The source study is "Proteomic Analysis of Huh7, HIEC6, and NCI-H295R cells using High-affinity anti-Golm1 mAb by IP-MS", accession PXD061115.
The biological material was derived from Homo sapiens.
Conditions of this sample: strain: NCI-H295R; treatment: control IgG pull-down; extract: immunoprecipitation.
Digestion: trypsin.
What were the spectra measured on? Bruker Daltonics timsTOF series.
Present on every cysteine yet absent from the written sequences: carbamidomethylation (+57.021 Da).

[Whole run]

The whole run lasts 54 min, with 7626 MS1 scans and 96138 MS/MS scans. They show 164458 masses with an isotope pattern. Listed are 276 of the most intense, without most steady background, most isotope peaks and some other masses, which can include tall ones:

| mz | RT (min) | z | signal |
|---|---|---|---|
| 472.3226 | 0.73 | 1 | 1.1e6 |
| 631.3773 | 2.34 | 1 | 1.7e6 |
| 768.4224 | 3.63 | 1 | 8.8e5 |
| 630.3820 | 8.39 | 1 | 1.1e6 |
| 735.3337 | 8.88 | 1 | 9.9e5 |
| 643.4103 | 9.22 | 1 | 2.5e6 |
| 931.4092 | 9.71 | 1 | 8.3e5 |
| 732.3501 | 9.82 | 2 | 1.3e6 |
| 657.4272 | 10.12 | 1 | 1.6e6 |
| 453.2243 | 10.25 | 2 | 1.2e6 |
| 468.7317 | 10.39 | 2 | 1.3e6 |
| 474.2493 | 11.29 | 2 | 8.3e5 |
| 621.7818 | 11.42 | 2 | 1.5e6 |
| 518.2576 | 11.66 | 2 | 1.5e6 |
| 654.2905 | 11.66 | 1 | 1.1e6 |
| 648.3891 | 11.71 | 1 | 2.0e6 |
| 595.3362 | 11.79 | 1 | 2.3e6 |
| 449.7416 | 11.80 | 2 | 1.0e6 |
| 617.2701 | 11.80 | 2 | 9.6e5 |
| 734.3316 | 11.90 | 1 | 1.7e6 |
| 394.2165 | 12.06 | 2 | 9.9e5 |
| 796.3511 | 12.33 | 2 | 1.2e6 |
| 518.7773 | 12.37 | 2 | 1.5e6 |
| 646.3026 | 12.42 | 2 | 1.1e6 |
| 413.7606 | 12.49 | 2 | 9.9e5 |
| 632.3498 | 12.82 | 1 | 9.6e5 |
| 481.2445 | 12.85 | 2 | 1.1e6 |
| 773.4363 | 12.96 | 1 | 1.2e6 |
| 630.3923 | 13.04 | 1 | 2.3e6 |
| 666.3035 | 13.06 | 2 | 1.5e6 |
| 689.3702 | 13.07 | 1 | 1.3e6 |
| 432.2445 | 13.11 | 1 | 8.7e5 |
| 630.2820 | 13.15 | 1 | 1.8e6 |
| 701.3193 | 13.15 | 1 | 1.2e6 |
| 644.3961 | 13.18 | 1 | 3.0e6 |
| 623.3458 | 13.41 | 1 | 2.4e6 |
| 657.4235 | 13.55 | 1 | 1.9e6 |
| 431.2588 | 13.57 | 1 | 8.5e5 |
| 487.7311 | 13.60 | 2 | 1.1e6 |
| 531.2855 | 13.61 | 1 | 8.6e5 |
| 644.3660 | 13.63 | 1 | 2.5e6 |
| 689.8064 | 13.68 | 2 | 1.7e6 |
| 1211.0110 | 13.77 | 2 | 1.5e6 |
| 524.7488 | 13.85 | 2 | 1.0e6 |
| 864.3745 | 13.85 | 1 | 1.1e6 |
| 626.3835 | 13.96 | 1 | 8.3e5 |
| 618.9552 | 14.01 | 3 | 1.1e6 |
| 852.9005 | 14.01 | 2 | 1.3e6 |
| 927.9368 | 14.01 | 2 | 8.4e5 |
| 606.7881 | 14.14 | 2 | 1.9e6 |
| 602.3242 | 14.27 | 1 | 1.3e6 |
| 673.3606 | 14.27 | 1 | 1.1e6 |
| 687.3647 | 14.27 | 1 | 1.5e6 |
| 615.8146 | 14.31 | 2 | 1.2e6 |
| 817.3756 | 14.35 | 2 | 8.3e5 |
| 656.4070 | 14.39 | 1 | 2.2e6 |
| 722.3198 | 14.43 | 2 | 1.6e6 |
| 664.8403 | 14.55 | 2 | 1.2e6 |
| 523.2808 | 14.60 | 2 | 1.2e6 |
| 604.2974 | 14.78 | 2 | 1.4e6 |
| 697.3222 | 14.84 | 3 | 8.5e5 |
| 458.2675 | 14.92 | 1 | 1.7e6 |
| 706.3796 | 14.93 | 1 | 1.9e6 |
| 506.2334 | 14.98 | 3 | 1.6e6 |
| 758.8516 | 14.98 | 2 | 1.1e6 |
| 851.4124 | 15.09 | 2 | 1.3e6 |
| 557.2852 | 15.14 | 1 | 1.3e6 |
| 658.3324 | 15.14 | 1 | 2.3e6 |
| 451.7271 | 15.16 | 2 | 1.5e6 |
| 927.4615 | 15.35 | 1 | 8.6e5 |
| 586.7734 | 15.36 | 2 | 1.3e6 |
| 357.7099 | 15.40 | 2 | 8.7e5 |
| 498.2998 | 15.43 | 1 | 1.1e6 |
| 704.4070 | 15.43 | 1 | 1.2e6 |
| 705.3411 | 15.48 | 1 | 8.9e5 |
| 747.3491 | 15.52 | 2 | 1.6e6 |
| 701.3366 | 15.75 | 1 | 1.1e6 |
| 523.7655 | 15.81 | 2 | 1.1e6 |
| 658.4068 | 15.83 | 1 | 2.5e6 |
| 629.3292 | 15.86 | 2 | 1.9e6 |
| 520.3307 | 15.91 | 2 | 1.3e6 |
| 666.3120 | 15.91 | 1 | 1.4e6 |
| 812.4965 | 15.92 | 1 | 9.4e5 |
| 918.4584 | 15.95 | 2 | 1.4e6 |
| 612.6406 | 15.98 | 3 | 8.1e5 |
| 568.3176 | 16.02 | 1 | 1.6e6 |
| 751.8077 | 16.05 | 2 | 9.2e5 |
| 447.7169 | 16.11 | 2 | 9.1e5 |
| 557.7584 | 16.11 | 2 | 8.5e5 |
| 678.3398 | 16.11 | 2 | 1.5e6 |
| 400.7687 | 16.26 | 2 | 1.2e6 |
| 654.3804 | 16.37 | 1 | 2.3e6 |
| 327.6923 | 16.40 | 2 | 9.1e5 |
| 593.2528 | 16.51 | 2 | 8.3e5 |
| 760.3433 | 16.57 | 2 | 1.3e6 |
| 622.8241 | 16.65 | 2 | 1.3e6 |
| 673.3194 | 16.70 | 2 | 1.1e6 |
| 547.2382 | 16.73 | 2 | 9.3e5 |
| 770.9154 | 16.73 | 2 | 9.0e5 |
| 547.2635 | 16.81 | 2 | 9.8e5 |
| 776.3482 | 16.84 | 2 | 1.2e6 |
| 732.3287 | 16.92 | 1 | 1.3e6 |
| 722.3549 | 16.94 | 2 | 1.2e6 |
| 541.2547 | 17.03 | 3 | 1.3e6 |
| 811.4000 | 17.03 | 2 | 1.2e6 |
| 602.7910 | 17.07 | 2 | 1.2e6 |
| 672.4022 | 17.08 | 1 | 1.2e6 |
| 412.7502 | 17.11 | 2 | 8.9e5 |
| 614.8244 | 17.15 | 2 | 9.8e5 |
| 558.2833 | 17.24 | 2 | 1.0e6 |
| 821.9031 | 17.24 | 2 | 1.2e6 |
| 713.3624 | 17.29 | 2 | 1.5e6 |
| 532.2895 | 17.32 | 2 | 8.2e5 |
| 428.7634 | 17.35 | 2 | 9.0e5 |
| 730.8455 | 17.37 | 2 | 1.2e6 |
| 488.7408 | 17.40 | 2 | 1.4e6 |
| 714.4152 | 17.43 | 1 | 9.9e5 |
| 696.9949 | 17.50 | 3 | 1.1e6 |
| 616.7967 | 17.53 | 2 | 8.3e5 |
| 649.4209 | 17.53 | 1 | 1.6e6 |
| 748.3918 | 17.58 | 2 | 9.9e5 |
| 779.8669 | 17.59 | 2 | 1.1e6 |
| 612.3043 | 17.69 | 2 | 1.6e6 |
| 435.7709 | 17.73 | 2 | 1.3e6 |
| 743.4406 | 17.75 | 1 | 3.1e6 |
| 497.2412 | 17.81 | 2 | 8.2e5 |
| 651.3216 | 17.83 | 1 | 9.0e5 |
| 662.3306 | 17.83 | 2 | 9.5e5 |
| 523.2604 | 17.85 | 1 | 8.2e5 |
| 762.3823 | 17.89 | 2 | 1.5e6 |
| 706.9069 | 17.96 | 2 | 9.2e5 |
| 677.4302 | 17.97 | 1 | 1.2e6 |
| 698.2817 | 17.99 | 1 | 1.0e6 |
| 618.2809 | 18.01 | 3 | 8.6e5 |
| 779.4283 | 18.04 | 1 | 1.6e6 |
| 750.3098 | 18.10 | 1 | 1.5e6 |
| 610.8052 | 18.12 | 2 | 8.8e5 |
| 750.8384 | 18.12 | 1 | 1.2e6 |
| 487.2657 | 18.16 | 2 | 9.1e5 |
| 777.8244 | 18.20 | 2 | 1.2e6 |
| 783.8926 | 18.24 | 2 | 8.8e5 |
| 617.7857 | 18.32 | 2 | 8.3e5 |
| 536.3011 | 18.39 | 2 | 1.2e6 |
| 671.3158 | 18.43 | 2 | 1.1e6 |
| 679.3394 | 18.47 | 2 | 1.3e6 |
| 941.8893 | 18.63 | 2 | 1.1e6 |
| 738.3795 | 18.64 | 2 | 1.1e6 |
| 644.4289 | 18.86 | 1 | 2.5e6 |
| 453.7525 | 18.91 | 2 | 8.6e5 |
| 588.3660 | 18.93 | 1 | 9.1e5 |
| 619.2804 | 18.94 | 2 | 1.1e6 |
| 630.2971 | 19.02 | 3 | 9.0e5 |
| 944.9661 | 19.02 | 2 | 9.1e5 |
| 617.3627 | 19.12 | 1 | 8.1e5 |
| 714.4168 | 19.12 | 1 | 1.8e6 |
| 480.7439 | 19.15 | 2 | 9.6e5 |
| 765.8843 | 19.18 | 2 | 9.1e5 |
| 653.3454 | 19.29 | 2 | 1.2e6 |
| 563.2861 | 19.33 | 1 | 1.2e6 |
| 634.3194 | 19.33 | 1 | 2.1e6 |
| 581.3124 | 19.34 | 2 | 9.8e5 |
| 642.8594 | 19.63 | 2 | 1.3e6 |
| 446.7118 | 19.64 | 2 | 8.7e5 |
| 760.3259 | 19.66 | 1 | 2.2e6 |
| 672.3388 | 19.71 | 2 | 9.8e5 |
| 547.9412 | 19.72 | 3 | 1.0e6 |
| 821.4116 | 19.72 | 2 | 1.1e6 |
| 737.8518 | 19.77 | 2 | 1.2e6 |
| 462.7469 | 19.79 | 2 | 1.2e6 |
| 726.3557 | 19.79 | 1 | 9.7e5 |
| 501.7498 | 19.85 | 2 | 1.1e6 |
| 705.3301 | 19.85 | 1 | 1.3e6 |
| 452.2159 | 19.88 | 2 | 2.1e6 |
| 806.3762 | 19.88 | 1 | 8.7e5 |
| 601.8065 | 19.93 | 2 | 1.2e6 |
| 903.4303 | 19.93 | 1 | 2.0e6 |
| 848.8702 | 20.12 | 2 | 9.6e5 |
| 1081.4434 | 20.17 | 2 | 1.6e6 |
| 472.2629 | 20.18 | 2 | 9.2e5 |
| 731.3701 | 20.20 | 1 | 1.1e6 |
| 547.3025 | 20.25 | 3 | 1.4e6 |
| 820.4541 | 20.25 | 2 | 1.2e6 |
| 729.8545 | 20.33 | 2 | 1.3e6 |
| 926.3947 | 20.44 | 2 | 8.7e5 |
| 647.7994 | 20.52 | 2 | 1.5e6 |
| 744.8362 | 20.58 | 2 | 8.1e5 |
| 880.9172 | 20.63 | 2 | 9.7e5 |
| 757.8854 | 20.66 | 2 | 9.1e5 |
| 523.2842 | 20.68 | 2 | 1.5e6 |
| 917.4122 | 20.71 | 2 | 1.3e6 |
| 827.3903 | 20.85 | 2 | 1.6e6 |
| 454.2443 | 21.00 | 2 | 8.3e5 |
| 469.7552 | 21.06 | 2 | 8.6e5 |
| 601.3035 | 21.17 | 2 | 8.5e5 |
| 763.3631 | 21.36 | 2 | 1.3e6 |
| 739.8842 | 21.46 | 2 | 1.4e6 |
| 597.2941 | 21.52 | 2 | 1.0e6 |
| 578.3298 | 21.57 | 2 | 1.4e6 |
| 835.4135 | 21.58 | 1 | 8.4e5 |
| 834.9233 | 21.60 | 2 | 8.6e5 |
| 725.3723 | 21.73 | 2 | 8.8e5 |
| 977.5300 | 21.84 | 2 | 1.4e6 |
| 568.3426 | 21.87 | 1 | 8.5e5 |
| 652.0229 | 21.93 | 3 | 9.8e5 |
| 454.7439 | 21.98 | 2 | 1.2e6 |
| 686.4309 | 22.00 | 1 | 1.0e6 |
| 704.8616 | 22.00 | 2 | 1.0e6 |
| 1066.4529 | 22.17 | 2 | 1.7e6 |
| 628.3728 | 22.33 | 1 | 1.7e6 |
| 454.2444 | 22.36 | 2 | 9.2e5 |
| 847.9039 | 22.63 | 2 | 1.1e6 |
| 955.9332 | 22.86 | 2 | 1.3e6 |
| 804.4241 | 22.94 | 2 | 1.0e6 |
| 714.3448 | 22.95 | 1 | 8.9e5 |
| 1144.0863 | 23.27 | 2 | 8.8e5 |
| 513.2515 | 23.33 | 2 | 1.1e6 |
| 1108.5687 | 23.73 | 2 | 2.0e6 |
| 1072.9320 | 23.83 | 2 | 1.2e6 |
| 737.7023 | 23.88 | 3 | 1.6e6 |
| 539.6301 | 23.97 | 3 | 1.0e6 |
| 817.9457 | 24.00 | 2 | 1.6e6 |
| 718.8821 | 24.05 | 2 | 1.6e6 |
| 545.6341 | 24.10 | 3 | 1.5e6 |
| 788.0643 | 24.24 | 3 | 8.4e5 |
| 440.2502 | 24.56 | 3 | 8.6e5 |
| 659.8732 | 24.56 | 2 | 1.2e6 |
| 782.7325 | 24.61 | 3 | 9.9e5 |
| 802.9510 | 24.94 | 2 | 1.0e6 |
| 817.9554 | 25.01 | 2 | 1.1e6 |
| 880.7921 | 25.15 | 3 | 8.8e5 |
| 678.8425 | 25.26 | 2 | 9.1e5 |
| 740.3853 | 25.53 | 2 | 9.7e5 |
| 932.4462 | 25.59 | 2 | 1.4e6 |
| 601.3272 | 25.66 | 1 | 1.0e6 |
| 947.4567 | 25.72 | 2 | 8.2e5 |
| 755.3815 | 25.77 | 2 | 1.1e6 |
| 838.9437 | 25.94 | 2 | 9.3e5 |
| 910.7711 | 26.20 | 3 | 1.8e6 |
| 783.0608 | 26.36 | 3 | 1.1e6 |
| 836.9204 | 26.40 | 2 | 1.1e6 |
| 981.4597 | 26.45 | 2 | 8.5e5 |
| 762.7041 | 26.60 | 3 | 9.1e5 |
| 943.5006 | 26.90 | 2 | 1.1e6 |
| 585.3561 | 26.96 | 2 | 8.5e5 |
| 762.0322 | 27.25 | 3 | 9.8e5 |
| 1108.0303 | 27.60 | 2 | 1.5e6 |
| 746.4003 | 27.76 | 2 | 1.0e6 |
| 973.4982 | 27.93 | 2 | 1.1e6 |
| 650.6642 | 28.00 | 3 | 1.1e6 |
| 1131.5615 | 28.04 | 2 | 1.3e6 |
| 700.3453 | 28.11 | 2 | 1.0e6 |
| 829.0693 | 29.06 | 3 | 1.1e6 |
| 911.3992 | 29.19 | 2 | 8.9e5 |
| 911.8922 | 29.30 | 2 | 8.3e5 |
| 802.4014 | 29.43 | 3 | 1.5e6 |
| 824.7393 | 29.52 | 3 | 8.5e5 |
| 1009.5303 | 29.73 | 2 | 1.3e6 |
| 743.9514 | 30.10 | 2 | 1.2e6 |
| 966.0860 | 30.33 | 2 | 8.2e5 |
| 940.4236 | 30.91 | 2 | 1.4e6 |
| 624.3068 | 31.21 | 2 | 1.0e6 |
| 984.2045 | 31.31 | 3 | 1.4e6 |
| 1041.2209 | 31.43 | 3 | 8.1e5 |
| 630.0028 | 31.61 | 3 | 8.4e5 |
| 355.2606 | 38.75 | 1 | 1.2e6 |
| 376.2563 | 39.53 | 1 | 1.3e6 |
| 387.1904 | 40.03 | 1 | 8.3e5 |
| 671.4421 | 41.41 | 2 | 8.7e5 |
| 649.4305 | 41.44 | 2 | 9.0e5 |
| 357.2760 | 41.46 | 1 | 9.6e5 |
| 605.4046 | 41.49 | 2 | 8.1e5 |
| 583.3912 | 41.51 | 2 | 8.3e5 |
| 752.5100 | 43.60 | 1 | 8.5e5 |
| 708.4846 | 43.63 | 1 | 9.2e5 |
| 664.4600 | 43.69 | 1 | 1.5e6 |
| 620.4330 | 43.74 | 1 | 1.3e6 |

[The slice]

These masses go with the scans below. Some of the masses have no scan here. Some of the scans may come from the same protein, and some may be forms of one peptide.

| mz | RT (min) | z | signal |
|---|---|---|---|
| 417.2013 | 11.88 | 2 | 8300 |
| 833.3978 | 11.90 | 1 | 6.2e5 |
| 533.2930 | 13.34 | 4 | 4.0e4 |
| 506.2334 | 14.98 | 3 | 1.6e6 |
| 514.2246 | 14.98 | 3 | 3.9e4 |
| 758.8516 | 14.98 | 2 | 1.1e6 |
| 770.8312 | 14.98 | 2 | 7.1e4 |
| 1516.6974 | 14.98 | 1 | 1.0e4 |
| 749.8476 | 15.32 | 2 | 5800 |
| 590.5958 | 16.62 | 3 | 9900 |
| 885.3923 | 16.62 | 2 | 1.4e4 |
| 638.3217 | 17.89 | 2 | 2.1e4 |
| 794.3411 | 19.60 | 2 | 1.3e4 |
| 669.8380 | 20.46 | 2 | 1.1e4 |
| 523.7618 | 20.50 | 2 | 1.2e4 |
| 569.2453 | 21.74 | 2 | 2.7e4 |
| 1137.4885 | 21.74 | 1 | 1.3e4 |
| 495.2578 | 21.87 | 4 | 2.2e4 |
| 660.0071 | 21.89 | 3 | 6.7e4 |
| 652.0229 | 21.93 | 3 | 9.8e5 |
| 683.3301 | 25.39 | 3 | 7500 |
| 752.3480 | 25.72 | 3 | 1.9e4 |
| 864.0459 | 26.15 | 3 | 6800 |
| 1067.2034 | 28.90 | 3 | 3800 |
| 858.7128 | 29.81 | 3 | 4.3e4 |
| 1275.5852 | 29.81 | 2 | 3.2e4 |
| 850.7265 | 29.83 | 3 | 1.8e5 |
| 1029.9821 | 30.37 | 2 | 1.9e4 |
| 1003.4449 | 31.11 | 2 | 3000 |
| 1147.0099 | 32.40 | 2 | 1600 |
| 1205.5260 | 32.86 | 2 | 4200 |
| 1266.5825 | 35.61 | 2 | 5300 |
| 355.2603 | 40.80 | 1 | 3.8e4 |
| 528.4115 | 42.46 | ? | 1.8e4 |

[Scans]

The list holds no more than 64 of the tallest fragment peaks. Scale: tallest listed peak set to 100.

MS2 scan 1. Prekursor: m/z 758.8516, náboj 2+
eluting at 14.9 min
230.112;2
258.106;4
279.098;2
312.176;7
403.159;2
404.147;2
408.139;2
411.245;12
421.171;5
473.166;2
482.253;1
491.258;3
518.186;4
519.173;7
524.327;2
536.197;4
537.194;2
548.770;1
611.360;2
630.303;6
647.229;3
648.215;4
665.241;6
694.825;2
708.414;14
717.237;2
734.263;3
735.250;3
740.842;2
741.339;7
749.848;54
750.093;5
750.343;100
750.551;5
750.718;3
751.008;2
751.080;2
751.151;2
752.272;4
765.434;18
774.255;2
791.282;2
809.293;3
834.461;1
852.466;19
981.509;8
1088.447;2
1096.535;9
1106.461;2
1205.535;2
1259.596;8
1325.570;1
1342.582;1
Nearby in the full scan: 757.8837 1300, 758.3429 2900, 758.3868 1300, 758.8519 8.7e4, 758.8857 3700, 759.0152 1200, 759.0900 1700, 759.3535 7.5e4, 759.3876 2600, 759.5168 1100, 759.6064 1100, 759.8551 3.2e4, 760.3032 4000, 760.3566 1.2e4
What each peak is:
y2 312.176
y3 411.245
y4 524.327
y5 611.360
y6 708.414
y7 765.434
y8 852.466
y9 981.509
y9++ 491.258
y10 1096.535
y10++ 548.770
y11 1259.596
y11++ 630.303
y12++ 694.825
b2 258.106
b3 421.171
b4 536.197
b5 665.241
b6 752.272
b7 809.293
b10 1106.461
b11 1205.535
b12 1342.582
y8-H2O 834.461
y9-H2O++ 482.253
b3-H2O 403.159
b3-NH3 404.147
b4-H2O 518.186
b4-NH3 519.173
b5-H2O 647.229
b5-NH3 648.215
b6-H2O 734.263
b6-NH3 735.250
b7-H2O 791.282
b10-H2O 1088.447
b12-NH3 1325.570
a2 230.112
parent-H2O++ 749.848
parent-NH3++ 750.343
int. YD 279.098
int. EYD 408.139
Candidate: QEYDESGPSIVHR
ID confidence: 0.99
Protein: Actin, cytoplasmic 1 (ACTB, P60709) (or a close relative)

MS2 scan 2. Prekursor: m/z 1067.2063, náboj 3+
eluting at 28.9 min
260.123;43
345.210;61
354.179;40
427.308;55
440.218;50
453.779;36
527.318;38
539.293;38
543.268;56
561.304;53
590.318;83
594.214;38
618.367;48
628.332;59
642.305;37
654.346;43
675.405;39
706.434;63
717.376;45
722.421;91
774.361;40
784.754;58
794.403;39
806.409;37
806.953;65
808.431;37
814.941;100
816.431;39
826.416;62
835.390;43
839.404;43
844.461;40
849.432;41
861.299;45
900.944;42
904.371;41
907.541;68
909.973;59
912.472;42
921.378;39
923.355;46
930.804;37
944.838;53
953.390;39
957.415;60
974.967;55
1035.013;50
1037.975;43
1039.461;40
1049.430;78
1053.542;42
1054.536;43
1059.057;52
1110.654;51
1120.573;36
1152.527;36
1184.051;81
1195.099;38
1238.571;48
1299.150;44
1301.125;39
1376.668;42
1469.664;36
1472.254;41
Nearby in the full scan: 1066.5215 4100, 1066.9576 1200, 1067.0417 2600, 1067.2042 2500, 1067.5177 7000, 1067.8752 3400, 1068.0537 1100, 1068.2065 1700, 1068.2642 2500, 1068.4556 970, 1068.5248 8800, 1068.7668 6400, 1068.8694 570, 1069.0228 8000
What each peak is:
y6 706.434
y9++ 527.318
y10 1110.654
y14++ 806.953
b3 260.123
y6-NH3++ 345.210
Candidate: TTGIVM[Oxidation]DSGDGVTHTVPIYEGYALPHAILR
ID confidence: 0.15
Next best: TTGIVMDSGDGVTHTVP[Oxidation]IYEGYALPHAILR (confidence 0.15); TTGIVMDSGDGVTH[Oxidation]TVPIYEGYALPHAILR (confidence 0.05); something unlisted (confidence 0.65)
The fragments leave the site open.
Protein: Actin, cytoplasmic 1 (ACTB, P60709) (or a close relative), if the peptide is right

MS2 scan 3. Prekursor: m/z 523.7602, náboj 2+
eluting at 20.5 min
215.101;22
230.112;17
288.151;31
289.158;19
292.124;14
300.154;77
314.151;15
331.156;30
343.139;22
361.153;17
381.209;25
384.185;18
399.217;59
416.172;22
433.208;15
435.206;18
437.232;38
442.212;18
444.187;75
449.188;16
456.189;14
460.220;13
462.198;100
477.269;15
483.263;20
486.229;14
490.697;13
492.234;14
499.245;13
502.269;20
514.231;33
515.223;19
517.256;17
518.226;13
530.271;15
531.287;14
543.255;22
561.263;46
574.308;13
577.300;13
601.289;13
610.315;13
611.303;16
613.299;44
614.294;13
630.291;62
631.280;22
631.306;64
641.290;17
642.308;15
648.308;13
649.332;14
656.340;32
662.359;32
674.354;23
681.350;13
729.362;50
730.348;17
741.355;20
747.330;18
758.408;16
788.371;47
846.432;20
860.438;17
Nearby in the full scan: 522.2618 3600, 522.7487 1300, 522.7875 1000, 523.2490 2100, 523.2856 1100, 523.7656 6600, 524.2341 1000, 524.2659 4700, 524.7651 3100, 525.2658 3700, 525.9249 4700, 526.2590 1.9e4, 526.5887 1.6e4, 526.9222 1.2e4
What each peak is:
y3 288.151
y5 517.256
y6 648.308
y8 860.438
b3 300.154
b4 399.217
b5 530.271
b6 631.306
y5-H2O 499.245
y6-H2O 630.291
y6-NH3 631.280
y7-H2O 729.362
y7-NH3 730.348
b4-H2O 381.209
b6-H2O 613.299
b7-H2O 741.355
int. TQT 331.156
int. MTQ-H2O 343.139
int. MTQ 361.153
int. VMTQ 460.220
int. MTQT 462.198
Candidate: ADIVMTQTPA
ID confidence: 0.98

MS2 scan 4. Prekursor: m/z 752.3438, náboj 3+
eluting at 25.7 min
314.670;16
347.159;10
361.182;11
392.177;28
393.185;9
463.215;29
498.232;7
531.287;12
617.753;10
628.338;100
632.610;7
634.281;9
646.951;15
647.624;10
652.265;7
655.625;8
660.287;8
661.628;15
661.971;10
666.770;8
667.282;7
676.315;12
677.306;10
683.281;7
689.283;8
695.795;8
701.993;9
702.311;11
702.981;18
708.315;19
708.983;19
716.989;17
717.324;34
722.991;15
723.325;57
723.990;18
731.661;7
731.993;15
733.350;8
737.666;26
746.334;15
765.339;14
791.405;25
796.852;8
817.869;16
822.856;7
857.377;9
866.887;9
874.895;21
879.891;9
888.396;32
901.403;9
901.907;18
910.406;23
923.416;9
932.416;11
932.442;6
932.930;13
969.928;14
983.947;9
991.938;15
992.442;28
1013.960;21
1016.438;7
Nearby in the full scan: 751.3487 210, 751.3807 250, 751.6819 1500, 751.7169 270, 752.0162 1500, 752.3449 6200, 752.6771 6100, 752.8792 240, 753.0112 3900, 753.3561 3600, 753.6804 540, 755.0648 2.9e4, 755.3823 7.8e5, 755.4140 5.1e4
What each peak is: none made
Candidate: unassigned

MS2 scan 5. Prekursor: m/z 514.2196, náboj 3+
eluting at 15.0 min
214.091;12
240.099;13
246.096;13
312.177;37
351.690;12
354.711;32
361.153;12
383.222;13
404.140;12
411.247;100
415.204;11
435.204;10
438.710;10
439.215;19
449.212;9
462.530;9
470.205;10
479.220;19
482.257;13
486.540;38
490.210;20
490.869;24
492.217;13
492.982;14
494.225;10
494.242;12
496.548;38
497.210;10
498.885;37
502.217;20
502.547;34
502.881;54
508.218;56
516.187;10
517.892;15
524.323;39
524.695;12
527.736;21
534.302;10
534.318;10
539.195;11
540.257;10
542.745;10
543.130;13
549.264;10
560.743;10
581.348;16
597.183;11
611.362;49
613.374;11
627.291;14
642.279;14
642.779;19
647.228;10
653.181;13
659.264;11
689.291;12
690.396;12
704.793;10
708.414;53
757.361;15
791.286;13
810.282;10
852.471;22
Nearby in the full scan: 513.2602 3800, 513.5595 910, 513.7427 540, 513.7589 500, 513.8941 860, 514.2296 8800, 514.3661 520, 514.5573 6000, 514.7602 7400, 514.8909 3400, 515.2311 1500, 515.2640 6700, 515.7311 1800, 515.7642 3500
Compared with scan 1, this peptide measures about 23.95 Da heavier. Shared peaks include that scan's y2, y3, y4, y5, y6 and y8. Shifted by that mass, divided by the ion's charge: that scan's y10++ to 560.743, y11++ to 642.279.
What each peak is:
y2 312.177
y3 411.247
y4 524.323
y5 611.362
y6 708.414
y6++ 354.711
y7++ 383.222
y8 852.471
y10++ 560.743
y11++ 642.279
y6-H2O 690.396
y9-H2O++ 494.225
b2-H2O 240.099
b3-NH3 404.140
parent-H2O+++ 508.218
int. PSIVH 534.302
y11++ 13C 642.779
Candidate: QEYDESGPSIVHR + an aluminium ion in place of three protons (+23.958 Da) (site open)
ID confidence: 0.90
Protein: Actin, cytoplasmic 1 (ACTB, P60709) (or a close relative)

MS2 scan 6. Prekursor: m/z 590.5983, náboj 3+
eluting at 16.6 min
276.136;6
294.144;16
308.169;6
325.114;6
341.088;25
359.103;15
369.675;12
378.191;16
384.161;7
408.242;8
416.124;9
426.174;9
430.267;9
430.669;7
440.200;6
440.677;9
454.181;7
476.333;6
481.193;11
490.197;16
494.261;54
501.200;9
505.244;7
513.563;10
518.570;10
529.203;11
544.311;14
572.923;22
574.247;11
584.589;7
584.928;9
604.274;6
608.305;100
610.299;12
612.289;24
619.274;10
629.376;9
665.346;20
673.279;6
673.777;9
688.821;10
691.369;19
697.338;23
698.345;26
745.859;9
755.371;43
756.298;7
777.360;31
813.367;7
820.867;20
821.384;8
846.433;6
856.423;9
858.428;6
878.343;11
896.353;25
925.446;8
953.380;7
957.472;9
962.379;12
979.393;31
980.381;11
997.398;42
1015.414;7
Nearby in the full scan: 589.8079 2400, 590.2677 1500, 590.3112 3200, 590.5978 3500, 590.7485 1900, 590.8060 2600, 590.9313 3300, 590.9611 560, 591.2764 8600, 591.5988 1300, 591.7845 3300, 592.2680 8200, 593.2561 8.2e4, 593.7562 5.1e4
What each peak is:
y2 294.144
y4 494.261
y5 608.305
y6 755.371
y6++ 378.191
y7 856.423
y8 957.472
y10++ 612.289
y12++ 697.338
y13++ 777.360
y13+++ 518.570
y14++ 820.867
b9 1015.414
y2-H2O 276.136
y4-CH4SO 430.267
y5-CH4SO 544.311
y6-NH3++ 369.675
y12-CH4SO++ 665.346
y12-NH3++ 688.821
b3-H2O 359.103
b4-H2O 416.124
b5-H2O 529.203
b8-H2O 896.353
b9-H2O 997.398
b12-H2O++ 673.279
b12-NH3++ 673.777
parent-H2O+++ 584.589
parent-NH3+++ 584.928
int. GIH 308.169
Candidate: ESCGIHETTFNSIM[Oxidation]K
ID confidence: 0.99
Protein: Actin, cytoplasmic 1 (ACTB, P60709) (or a close relative)

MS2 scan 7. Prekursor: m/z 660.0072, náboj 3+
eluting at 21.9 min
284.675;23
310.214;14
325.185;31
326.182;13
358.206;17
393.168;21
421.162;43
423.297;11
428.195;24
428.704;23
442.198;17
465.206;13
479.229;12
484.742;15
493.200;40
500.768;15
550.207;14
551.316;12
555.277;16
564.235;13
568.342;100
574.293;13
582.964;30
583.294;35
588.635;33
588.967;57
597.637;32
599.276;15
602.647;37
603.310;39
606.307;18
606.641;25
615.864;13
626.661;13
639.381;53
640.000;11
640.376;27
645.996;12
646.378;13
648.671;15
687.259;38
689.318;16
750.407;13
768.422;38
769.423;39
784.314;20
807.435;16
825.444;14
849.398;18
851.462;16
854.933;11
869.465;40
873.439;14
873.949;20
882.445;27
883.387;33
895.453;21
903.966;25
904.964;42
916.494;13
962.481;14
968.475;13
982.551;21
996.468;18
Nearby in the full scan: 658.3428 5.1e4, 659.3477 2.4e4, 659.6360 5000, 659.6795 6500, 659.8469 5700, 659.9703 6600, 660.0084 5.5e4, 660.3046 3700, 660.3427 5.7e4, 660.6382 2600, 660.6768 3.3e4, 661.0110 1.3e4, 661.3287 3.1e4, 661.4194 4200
What each peak is:
y3 358.206
y5 568.342
y5++ 284.675
y6 639.381
y7 768.422
y8 869.465
y9 982.551
y12++ 646.378
y16+++ 603.310
b4 421.162
b5 550.207
b6 687.259
b7 784.314
b8 883.387
b8++ 442.198
b9 996.468
b10++ 555.277
y5-NH3 551.316
y7-H2O 750.407
y8-H2O 851.462
y16-H2O++ 895.453
a4 393.168
a9 968.475
int. PLN 325.185
int. PVLL 423.297
Candidate: VAPEEHPVLLTEAPLNPK with an aluminium ion in place of three protons (+23.958 Da) (unlocalised)
ID confidence: 0.90
Protein: Actin, cytoplasmic 1 (ACTB, P60709) (or a close relative)

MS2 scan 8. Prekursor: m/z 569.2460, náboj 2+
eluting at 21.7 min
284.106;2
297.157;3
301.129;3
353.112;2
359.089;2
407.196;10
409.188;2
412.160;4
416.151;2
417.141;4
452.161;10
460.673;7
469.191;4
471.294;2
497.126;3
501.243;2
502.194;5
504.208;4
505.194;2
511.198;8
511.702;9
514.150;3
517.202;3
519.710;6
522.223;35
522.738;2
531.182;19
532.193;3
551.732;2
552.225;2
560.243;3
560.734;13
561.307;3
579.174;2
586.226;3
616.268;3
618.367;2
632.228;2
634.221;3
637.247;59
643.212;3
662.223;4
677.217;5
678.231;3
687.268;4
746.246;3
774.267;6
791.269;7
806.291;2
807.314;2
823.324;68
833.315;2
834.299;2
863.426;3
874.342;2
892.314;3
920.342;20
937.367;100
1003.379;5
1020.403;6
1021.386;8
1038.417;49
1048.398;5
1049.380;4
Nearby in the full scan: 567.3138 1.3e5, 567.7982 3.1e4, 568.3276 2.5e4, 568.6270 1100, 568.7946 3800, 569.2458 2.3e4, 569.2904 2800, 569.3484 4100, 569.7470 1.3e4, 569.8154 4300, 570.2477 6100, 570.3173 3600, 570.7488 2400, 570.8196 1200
What each peak is:
y3 407.196
y4 522.223
y5 637.247
y6 823.324
y7 937.367
y7++ 469.191
y8 1038.417
y8++ 519.710
b4 501.243
b5 616.268
y4-H2O 504.208
y4-NH3 505.194
y6-NH3 806.291
y7-NH3 920.342
y7-NH3++ 460.673
y8-H2O 1020.403
y8-NH3 1021.386
y8-NH3++ 511.198
b3-H2O 297.157
parent-H2O++ 560.243
parent-NH3++ 560.734
int. NW 301.129
int. NWD 416.151
int. WDD 417.141
int. TNWD 517.202
int. NWDD 531.182
y8-NH3++ 13C 511.702
Candidate: VTNWDDMEK
ID confidence: 0.99
Protein: Actin, cytoplasmic 1 (ACTB, P60709) (or a close relative)

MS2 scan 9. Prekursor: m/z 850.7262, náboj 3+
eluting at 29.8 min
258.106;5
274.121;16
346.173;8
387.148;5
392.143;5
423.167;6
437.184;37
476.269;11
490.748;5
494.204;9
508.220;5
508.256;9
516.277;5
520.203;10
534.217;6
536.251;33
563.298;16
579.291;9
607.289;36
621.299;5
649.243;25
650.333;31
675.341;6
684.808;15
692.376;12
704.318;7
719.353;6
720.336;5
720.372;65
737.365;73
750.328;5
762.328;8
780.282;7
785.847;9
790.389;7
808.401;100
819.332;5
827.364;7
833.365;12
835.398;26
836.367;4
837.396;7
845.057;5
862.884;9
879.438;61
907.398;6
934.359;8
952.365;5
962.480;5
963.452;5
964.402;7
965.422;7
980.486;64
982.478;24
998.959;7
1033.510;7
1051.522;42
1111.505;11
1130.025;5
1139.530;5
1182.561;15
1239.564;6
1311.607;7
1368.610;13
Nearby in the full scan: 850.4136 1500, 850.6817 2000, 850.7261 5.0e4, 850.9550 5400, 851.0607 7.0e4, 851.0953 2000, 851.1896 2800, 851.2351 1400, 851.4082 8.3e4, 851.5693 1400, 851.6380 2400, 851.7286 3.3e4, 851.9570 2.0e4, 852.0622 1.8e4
What each peak is:
y4 476.269
y5 563.298
y6 650.333
y7 737.365
y8 808.401
y9 879.438
y10 980.486
y10++ 490.748
y11 1051.522
y12 1182.561
y13 1311.607
y14++ 720.336
b2 274.121
b3 437.184
b4 536.251
b5 607.289
b6 720.372
b7 835.398
b9 1111.505
b10 1239.564
b11 1368.610
y7-H2O 719.353
y8-H2O 790.389
y10-H2O 962.480
y10-NH3 963.452
y11-H2O 1033.510
y17-NH3++ 907.398
y19-H2O++ 998.959
y21-H2O++ 1130.025
a4 508.256
a5 579.291
a6 692.376
parent-NH3+++ 845.057
int. EQ 258.106
int. EQE 387.148
int. DFE 392.143
int. CYV 423.167
int. CYVA 494.204
int. DFEQ 520.203
int. FEQE 534.217
Candidate: LCYVALDFEQEMATAASSSSLEK
ID confidence: 0.99
Protein: Actin, cytoplasmic 1 (ACTB, P60709) (or a close relative)

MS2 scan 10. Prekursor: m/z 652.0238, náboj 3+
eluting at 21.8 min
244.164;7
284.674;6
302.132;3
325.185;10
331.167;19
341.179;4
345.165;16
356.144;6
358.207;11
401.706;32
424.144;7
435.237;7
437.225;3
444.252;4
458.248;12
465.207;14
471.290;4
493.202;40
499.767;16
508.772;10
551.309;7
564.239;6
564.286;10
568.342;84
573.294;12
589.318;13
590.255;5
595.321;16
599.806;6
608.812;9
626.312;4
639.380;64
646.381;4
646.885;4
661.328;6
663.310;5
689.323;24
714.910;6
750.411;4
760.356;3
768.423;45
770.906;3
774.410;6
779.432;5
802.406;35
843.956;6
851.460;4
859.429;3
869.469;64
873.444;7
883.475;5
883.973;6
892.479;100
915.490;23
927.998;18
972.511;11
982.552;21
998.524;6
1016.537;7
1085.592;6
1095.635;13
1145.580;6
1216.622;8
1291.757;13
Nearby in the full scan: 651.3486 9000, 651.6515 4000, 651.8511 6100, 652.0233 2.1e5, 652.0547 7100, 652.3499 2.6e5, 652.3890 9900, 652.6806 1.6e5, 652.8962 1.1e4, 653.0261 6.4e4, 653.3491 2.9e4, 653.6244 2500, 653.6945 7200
Compared with scan 7, the neutral mass is about 23.95 Da lighter. Recurring here: that scan's y3, y5, y5++, y6, y7, y8, y9 and y12++. Moved by the same mass, divided by the ion's charge: scan 7's b6 to 663.310, b7 to 760.356, b8 to 859.429, b9 to 972.511, y16+++ to 595.321.
What each peak is:
y2 244.164
y3 358.207
y4 471.290
y5 568.342
y5++ 284.674
y6 639.380
y7 768.423
y8 869.469
y8++ 435.237
y9 982.552
y10 1095.635
y12 1291.757
y12++ 646.381
y13++ 714.910
y14++ 779.432
y15++ 843.956
y16++ 892.479
y16+++ 595.321
y17++ 927.998
b6 663.310
b7 760.356
b8 859.429
b9 972.511
b10 1085.592
y3-NH3 341.179
y7-H2O 750.411
y8-H2O 851.460
y16-H2O++ 883.475
y16-NH3++ 883.973
int. TEA 302.132
int. PLN 325.185
int. PEE 356.144
int. PEEH 493.202
int. PEEHP 590.255
int. PEEHPV 689.323
y12++ 13C 646.885
Candidate: VAPEEHPVLLTEAPLNPK
ID confidence: 0.99
Protein: Actin, cytoplasmic 1 (ACTB, P60709) (or a close relative)

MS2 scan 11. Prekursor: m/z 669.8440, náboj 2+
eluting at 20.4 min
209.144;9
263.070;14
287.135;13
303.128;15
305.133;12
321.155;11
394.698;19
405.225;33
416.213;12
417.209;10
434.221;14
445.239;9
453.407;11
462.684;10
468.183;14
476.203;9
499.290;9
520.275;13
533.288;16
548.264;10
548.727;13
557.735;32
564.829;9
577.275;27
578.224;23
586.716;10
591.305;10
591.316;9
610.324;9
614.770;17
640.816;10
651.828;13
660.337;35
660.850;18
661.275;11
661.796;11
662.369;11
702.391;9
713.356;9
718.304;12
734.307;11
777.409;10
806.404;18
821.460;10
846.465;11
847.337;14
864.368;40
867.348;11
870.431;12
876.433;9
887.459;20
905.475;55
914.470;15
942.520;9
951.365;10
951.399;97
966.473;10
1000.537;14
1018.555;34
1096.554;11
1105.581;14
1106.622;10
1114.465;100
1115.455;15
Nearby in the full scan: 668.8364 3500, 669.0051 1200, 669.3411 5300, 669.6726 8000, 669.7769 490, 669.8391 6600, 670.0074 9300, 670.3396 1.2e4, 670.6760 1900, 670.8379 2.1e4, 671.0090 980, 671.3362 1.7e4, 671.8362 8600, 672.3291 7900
What each peak is:
y5 434.221
y6 533.288
b4 520.275
b5 591.316
b7 806.404
b8 905.475
b9 1018.555
b10 1105.581
b12++ 610.324
y4-H2O 303.128
y5-H2O 416.213
b7-H2O++ 394.698
b8-H2O 887.459
b9-H2O 1000.537
parent-H2O++ 660.850
int. ANT 287.135
Candidate: KDLYANTVLSGGT
ID confidence: 0.99
Protein: Actin, cytoplasmic 1 (ACTB, P60709) (or a close relative)

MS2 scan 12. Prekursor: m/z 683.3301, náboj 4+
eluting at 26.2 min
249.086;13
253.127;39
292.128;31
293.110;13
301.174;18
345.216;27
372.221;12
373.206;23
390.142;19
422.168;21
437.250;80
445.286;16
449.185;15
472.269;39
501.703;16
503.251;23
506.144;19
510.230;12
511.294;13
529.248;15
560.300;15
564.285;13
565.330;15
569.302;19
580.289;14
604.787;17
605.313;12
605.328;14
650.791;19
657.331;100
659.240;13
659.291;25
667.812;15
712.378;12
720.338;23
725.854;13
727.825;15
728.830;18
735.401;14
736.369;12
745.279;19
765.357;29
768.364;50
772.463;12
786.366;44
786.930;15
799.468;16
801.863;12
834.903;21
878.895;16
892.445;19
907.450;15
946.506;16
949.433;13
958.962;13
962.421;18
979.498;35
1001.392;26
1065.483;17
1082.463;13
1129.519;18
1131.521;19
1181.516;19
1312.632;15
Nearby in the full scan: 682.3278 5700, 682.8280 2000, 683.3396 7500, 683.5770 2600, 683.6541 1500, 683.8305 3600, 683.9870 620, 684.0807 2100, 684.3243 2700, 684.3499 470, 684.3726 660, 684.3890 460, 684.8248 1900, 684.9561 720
What each peak is:
y2 253.127
y4 437.250
y6 657.331
y7 786.366
y8 949.433
y10++ 580.289
b4 373.206
b5 472.269
b17++ 834.903
y7-H2O 768.364
b15-H2O++ 727.825
int. GYA 292.128
Candidate: TTGIVMDSGDGVTHTVPIYEGYALPH
ID confidence: 0.90
Protein: Actin, cytoplasmic 1 (ACTB, P60709) (or a close relative)

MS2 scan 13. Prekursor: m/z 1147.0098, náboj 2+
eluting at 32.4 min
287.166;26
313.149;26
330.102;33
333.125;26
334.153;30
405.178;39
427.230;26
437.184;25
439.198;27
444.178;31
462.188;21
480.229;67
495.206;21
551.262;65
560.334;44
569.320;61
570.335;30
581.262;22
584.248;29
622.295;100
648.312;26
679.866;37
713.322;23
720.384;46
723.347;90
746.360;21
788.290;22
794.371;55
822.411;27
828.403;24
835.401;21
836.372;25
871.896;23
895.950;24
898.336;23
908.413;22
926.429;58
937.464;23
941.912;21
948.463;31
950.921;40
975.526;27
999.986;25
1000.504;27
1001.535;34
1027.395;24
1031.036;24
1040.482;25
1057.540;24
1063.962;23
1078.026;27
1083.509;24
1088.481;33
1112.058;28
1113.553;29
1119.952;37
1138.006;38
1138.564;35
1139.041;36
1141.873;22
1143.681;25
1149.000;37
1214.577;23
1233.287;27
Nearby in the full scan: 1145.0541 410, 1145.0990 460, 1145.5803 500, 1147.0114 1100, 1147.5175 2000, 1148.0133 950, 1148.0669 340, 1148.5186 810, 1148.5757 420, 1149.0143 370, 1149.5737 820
Relative to scan 9, this peptide measures about 257.15 Da lighter. Shared peaks include scan 9's b3, b6 and b7. Moved by the same mass: scan 9's y8 to 551.262 (y6 here), y9 to 622.295 (y7 here), y10 to 723.347 (y8 here).
What each peak is:
y5 480.229
y6 551.262
y7 622.295
y8 723.347
b3 437.184
b6 720.384
b7 835.401
parent-H2O++ 1138.006
int. FEQ 405.178
Candidate: LCYVALDFEQEMATAASSSSL
ID confidence: 0.90
Protein: Actin, cytoplasmic 1 (ACTB, P60709) (or a close relative)

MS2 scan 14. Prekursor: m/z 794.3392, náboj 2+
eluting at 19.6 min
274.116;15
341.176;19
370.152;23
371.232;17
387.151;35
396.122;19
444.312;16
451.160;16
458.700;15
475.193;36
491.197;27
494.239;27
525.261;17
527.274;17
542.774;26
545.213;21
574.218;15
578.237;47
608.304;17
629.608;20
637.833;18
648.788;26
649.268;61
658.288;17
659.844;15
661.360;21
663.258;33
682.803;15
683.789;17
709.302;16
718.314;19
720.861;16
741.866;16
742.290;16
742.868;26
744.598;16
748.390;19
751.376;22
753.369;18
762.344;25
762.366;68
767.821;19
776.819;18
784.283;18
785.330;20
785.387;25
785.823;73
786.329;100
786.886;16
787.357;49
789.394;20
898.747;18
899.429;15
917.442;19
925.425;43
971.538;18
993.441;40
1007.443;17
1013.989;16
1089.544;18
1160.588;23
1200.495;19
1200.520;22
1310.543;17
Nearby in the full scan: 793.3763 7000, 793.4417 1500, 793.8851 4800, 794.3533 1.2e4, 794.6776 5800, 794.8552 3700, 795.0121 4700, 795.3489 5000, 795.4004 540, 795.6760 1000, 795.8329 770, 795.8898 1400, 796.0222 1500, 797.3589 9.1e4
What each peak is:
y6 578.237
y7 649.268
y8 762.366
y9 925.425
y12 1200.520
b2 274.116
b4 475.193
b6 663.258
y13-H2O++ 648.788
b3-H2O 370.152
parent-H2O++ 785.330
parent-NH3++ 785.823
parent-NH3++ 13C 786.329
Candidate: WSNSGMYLASGGDDK
ID confidence: 0.99
Protein: Protein HIRA (HIRA, P54198)

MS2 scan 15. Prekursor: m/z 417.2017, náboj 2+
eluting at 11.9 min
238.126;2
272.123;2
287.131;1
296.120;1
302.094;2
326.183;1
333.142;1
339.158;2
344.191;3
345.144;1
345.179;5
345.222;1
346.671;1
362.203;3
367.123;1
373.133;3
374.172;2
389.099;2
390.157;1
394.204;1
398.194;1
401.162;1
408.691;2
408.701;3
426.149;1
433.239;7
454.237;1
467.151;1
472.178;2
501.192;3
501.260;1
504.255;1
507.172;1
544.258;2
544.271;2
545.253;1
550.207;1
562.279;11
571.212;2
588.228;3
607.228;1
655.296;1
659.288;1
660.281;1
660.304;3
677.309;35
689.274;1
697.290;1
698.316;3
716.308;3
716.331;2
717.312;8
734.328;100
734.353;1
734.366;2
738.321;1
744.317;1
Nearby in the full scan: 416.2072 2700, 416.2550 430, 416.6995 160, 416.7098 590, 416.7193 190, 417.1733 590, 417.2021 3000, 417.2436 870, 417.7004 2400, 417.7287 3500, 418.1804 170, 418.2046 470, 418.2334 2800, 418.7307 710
What each peak is:
y3 362.203
y4 433.239
y5 562.279
y6 677.309
y6++ 339.158
y7 734.328
b3 272.123
b4 401.162
y3-H2O 344.191
y3-NH3 345.179
y5-H2O 544.271
y5-NH3 545.253
y6-H2O 659.288
y6-NH3 660.281
y7-NH3 717.312
parent-NH3++ 408.691
int. AQS 287.131
int. GDE 302.094
int. GDEA 373.133
Candidate: VGDEAQSK
ID confidence: 0.99
Protein: Actin, cytoplasmic 1 (ACTB, P60709) (or a close relative)

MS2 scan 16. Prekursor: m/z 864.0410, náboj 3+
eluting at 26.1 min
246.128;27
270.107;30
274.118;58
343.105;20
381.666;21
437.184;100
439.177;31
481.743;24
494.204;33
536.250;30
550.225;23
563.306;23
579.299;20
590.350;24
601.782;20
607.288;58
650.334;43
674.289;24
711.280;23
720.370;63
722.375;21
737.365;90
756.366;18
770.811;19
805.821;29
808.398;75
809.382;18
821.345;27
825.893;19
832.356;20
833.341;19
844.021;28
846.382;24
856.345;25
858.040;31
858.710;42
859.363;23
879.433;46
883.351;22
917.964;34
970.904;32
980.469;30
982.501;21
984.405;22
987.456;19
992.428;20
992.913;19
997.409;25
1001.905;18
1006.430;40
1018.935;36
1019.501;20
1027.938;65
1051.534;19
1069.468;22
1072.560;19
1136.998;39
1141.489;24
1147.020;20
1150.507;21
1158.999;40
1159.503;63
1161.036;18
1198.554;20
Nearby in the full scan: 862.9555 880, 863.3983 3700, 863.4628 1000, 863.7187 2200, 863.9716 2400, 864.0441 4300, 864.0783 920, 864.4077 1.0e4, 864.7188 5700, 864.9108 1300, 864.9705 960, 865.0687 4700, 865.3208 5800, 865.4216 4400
What each peak is: none made
Candidate: unknown

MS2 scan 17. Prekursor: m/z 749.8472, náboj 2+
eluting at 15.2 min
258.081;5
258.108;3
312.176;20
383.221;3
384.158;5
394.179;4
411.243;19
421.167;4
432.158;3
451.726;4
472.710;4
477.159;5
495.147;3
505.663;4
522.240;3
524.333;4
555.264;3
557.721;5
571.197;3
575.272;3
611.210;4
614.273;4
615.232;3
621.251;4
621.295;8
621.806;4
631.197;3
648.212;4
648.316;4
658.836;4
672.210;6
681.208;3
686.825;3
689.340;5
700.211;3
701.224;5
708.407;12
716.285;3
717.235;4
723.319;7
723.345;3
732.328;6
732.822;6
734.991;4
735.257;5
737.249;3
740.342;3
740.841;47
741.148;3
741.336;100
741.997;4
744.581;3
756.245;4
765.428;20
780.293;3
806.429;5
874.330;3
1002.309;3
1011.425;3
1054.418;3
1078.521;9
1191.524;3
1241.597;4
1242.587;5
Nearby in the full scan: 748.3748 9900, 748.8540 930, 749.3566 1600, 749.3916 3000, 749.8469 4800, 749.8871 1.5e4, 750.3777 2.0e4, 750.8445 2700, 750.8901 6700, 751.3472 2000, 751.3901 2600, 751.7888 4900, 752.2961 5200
Against scan 1, this peptide measures about 18.01 Da lighter. Recurring here: scan 1's b2, b3, y2, y3, y4, y6 and y7. Moved by the same mass, divided by the ion's charge: scan 1's y10 to 1078.521, y11 to 1241.597, y11++ to 621.295.
What each peak is:
y2 312.176
y3 411.243
y4 524.333
y6 708.407
y7 765.428
y7++ 383.221
y10 1078.521
y11 1241.597
y11++ 621.295
b2 258.108
b3 421.167
b5-NH3 648.212
b6-NH3 717.235
parent-H2O++ 740.841
parent-NH3++ 741.336
int. YDES[Dehydrated] 477.159
Candidate: QEYDES[Dehydrated]GPSIVHR
ID confidence: 0.75
Next best: QEYD[Dehydrated]ESGPSIVHR (confidence 0.10); something unlisted (confidence 0.15)
The fragments leave the site open.
Protein: Actin, cytoplasmic 1 (ACTB, P60709) (or a close relative)

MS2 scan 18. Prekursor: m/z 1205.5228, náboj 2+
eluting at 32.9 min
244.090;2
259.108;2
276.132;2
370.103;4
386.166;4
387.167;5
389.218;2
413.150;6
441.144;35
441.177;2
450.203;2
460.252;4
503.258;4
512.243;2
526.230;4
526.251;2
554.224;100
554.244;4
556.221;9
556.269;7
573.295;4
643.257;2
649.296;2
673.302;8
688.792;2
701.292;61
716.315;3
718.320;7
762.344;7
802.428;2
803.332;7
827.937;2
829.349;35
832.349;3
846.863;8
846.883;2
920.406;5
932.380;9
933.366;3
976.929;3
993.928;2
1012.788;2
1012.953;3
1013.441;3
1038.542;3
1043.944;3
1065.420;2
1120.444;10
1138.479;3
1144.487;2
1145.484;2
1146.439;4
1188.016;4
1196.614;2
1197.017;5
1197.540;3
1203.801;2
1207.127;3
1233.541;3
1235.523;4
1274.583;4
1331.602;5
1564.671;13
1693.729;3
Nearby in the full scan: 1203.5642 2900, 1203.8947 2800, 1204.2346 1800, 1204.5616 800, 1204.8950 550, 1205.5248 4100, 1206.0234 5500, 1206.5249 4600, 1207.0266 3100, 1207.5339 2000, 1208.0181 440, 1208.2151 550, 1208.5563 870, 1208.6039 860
What each peak is:
y3 386.166
y5 556.269
y6 716.315
y7 803.332
y8 932.380
y10 1120.444
y11 1233.541
y14 1564.671
y15++ 846.863
y16++ 920.406
y17++ 976.929
b6 718.320
b7-NH3 829.349
b9-NH3 1013.441
parent-NH3++ 1197.017
int. LFQ 389.218
int. ALFQ 460.252
Candidate: CPEALFQPSFLGMESCGIHET
ID confidence: 0.99
Protein: Actin, cytoplasmic 1 (ACTB, P60709) (or a close relative)

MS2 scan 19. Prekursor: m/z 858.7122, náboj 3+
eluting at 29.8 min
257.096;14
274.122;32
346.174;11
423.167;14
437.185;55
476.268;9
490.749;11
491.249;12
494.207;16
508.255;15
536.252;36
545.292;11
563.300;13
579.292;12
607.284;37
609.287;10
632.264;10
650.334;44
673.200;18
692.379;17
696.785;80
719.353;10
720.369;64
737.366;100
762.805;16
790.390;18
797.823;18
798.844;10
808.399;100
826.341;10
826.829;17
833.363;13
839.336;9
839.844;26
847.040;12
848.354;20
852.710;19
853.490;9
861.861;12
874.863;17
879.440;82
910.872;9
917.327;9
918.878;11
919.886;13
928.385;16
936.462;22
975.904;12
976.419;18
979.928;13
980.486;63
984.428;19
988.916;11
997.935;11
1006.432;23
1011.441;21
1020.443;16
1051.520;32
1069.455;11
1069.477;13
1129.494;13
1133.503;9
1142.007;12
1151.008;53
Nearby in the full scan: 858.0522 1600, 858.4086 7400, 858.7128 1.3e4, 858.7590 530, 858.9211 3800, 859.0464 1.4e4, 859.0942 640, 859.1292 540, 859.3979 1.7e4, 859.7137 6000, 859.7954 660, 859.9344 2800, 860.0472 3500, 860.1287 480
Relative to scan 9, this peptide measures about 23.96 Da heavier. The peaks in common include that scan's y5, y6, y7, y8, y9, y10, y10++ and y11.
What each peak is:
y4 476.268
y5 563.300
y6 650.334
y7 737.366
y8 808.399
y9 879.440
y10 980.486
y10++ 490.749
y11 1051.520
y18++ 984.428
y20++ 1069.477
y21++ 1151.008
b2 274.122
b3 437.185
b4 536.252
b5 607.284
b6 720.369
y5-H2O 545.292
y7-H2O 719.353
y8-H2O 790.390
y16-NH3++ 861.861
y17-H2O++ 918.878
y18-NH3++ 975.904
y19-NH3++ 1011.441
y21-H2O++ 1142.007
a4 508.255
a5 579.292
a6 692.379
parent-H2O+++ 852.710
int. CYV 423.167
int. CYVA 494.207
y10++ 13C 491.249
Candidate: LCYVALDFEQEMATAASSSSLEK with an aluminium ion in place of three protons (+23.958 Da) (unlocalised)
ID confidence: 0.90
Protein: Actin, cytoplasmic 1 (ACTB, P60709) (or a close relative)

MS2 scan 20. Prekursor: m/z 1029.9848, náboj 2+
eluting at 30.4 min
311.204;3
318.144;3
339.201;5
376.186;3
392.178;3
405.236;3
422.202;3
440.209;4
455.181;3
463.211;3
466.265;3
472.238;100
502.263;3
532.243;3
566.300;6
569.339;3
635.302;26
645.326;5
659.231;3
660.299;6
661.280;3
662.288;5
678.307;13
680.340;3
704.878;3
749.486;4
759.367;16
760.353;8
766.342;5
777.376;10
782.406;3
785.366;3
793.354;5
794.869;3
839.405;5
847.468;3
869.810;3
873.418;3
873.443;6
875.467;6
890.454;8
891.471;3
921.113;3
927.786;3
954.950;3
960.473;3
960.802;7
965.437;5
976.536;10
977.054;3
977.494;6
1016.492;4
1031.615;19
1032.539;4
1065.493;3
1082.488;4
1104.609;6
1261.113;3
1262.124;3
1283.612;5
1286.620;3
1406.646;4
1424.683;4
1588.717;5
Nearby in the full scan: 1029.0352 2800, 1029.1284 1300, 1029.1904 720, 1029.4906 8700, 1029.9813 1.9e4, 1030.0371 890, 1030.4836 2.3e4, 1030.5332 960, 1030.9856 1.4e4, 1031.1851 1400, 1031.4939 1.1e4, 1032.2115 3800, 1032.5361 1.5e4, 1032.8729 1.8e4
What each peak is:
y5 472.238
y6 635.302
y7 766.342
y11 1082.488
b3 392.178
b4 463.211
b6 678.307
b7 777.376
b8 890.454
b9 977.494
b14 1424.683
b6-H2O 660.299
b6-NH3 661.280
b7-H2O 759.367
b7-NH3 760.353
b8-NH3 873.443
b9-NH3 960.473
b10-H2O 1016.492
b14-H2O 1406.646
int. YPG 318.144
int. PGIA 339.201
Candidate: DLYANTVLSGGTTMYPGIAD
ID confidence: 0.90
Protein: Actin, cytoplasmic 1 (ACTB, P60709) (or a close relative)

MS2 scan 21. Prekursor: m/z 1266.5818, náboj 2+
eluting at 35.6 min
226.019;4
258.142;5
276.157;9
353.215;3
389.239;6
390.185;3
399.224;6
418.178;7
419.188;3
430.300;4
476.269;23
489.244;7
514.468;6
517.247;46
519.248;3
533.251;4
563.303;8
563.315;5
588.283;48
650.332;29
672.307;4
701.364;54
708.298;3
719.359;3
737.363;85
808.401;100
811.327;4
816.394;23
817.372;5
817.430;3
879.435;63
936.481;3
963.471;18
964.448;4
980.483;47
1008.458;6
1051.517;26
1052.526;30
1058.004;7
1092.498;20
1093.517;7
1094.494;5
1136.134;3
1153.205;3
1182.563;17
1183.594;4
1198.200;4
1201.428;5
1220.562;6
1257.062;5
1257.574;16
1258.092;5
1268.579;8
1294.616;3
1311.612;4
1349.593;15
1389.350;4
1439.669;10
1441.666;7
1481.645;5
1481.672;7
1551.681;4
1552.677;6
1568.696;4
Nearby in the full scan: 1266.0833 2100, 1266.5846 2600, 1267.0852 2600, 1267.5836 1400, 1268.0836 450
Relative to scan 9, the neutral mass is about 18.01 Da lighter. Recurring here: scan 9's y6, y7, y8, y9, y10, y11, y12 and y13. Moved by the same mass: that scan's b9 to 1093.517.
What each peak is:
y2 276.157
y3 389.239
y4 476.269
y5 563.303
y6 650.332
y7 737.363
y8 808.401
y9 879.435
y10 980.483
y11 1051.517
y12 1182.563
y13 1311.612
y14 1439.669
y15 1568.696
b8 964.448
b9 1093.517
b12 1481.645
b13 1552.677
y2-H2O 258.142
y7-H2O 719.359
y10-NH3 963.471
y15-NH3 1551.681
parent-H2O++ 1257.574
y11 13C 1052.526
Candidate: LCYVALD[Dehydrated]FEQEMATAASSSSLEK
ID confidence: 0.80
Next best: something unlisted (confidence 0.20)
Protein: Actin, cytoplasmic 1 (ACTB, P60709) (or a close relative), if the peptide is right

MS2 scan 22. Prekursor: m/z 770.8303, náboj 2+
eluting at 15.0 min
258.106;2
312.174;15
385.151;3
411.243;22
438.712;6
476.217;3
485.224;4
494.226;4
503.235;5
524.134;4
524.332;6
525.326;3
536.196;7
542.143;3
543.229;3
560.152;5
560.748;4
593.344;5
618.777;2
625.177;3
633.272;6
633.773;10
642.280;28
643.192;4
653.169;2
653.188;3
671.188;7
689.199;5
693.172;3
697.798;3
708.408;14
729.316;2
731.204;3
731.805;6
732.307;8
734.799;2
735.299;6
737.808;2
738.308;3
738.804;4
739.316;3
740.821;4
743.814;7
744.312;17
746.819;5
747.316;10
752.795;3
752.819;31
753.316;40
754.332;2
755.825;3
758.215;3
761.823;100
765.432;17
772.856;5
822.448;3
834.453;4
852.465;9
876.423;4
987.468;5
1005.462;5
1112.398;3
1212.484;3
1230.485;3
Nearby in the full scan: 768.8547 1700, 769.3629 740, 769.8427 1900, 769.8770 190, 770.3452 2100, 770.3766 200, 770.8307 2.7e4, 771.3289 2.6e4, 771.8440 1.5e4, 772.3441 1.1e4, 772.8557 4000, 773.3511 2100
Same neutral mass as scan 5, in a different charge state and at about the same time. Shared peaks include scan 5's y2, y3, y4, y6, y8, y10++ and y11++.
What each peak is:
y2 312.174
y3 411.243
y4 524.332
y6 708.408
y7 765.432
y8 852.465
y9 1005.462
y9++ 503.235
y10++ 560.748
y11++ 642.280
b2 258.106
b4 536.196
b5 689.199
y5-H2O 593.344
y8-H2O 834.453
y9-H2O++ 494.226
y11-H2O++ 633.272
y11-NH3++ 633.773
y12-H2O++ 697.798
b5-H2O 671.188
b6-H2O 758.215
b10-H2O 1112.398
parent-H2O++ 761.823
Candidate: QEYDESGPSIVHR + an aluminium ion in place of three protons (+23.958 Da) (site open)
ID confidence: 0.90
Protein: Actin, cytoplasmic 1 (ACTB, P60709) (or a close relative)

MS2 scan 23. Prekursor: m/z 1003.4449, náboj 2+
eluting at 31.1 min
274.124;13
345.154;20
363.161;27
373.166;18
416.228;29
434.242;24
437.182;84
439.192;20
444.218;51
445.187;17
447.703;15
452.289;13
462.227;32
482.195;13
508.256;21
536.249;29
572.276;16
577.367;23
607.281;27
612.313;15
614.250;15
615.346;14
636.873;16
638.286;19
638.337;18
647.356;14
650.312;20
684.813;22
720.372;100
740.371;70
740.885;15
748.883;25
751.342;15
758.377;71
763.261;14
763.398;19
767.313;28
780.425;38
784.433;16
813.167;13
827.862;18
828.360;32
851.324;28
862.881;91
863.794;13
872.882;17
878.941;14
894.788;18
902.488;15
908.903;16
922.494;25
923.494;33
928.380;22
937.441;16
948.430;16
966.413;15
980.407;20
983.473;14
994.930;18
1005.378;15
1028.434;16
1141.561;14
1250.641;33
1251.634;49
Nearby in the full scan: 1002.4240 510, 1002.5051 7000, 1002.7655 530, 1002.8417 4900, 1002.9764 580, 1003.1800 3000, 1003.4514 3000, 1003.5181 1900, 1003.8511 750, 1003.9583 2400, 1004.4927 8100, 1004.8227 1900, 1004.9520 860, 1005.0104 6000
Relative to scan 9, the neutral mass is about 544.28 Da lighter. Recurring here: scan 9's b2, b3, b4, b5 and b6. Moved by the same mass: that scan's y12 to 638.286 (y7 here), y13 to 767.313 (y8 here).
What each peak is:
y7 638.286
y8 767.313
b2 274.124
b3 437.182
b4 536.249
b5 607.281
b6 720.372
a4 508.256
parent-NH3++ 994.930
Candidate: LCYVALDFEQEMATAASS
ID confidence: 0.60
Next best: something unlisted (confidence 0.40)
Protein: Actin, cytoplasmic 1 (ACTB, P60709) (or a close relative), if the peptide is right

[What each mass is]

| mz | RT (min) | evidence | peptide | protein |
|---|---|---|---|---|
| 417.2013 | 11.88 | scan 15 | VGDEAQSK | ACTB (or a close relative) |
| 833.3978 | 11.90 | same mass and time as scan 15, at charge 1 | VGDEAQSK | ACTB (or a close relative) |
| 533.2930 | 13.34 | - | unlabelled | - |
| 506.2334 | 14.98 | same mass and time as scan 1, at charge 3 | QEYDESGPSIVHR | ACTB (or a close relative) |
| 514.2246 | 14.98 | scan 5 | QEYDESGPSIVHR with an aluminium ion in place of three protons (+23.958 Da) (unlocalised) | ACTB (or a close relative) |
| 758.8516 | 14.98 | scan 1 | QEYDESGPSIVHR | ACTB (or a close relative) |
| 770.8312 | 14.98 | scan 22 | QEYDESGPSIVHR with an aluminium ion in place of three protons (+23.958 Da) (unlocalised) | ACTB (or a close relative) |
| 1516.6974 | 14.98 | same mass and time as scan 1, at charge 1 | QEYDESGPSIVHR | ACTB (or a close relative) |
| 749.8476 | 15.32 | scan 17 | QEYDES[Dehydrated]GPSIVHR (site uncertain) | ACTB (or a close relative) |
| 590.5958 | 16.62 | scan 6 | ESCGIHETTFNSIM[Oxidation]K | ACTB (or a close relative) |
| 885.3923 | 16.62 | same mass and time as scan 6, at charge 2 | ESCGIHETTFNSIM[Oxidation]K | ACTB (or a close relative) |
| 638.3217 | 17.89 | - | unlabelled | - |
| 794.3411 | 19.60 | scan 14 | WSNSGMYLASGGDDK | HIRA |
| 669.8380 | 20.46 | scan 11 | KDLYANTVLSGGT | ACTB (or a close relative) |
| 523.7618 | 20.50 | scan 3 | ADIVMTQTPA | - |
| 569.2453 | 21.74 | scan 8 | VTNWDDMEK | ACTB (or a close relative) |
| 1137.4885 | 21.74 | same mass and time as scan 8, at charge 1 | VTNWDDMEK | ACTB (or a close relative) |
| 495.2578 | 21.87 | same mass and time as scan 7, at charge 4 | VAPEEHPVLLTEAPLNPK and an aluminium ion in place of three protons (+23.958 Da), position not fixed by the fragments | ACTB (or a close relative) |
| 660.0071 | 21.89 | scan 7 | VAPEEHPVLLTEAPLNPK + an aluminium ion in place of three protons (+23.958 Da) (site open) | ACTB (or a close relative) |
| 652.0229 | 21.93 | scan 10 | VAPEEHPVLLTEAPLNPK | ACTB (or a close relative) |
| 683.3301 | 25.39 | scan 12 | TTGIVMDSGDGVTHTVPIYEGYALPH | ACTB (or a close relative) |
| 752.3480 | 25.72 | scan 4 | unlabelled | - |
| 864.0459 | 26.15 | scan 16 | unlabelled | - |
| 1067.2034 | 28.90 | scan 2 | TTGIVM[Oxidation]DSGDGVTHTVPIYEGYALPHAILR (only a guess) | ACTB (or a close relative), if the peptide is right |
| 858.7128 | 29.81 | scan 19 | LCYVALDFEQEMATAASSSSLEK with an aluminium ion in place of three protons (+23.958 Da) (unlocalised) | ACTB (or a close relative) |
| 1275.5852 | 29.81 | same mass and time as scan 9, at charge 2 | LCYVALDFEQEMATAASSSSLEK | ACTB (or a close relative) |
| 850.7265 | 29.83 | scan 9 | LCYVALDFEQEMATAASSSSLEK | ACTB (or a close relative) |
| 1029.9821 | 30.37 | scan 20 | DLYANTVLSGGTTMYPGIAD | ACTB (or a close relative) |
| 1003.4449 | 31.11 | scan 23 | LCYVALDFEQEMATAASS (uncertain) | ACTB (or a close relative), if the peptide is right |
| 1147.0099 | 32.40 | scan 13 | LCYVALDFEQEMATAASSSSL | ACTB (or a close relative) |
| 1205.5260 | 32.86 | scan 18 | CPEALFQPSFLGMESCGIHET | ACTB (or a close relative) |
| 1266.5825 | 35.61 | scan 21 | LCYVALD[Dehydrated]FEQEMATAASSSSLEK (uncertain) | ACTB (or a close relative), if the peptide is right |
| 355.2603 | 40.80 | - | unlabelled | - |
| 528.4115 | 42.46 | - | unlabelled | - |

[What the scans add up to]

- Scans 1, 5, 6, 7, 8, 9, 10, 11, 12, 13, 15, 17, 18, 19, 20 and 22: 11 peptides of Actin, cytoplasmic 1 (ACTB, P60709). These scans cover residues 54-61, 76-84, 96-113, 148-173, 216-238, 257-284, 291-311 and 360-372 of its 375 residues. Each could also come from a close relative. Scans 2, 21 and 23 may belong here too.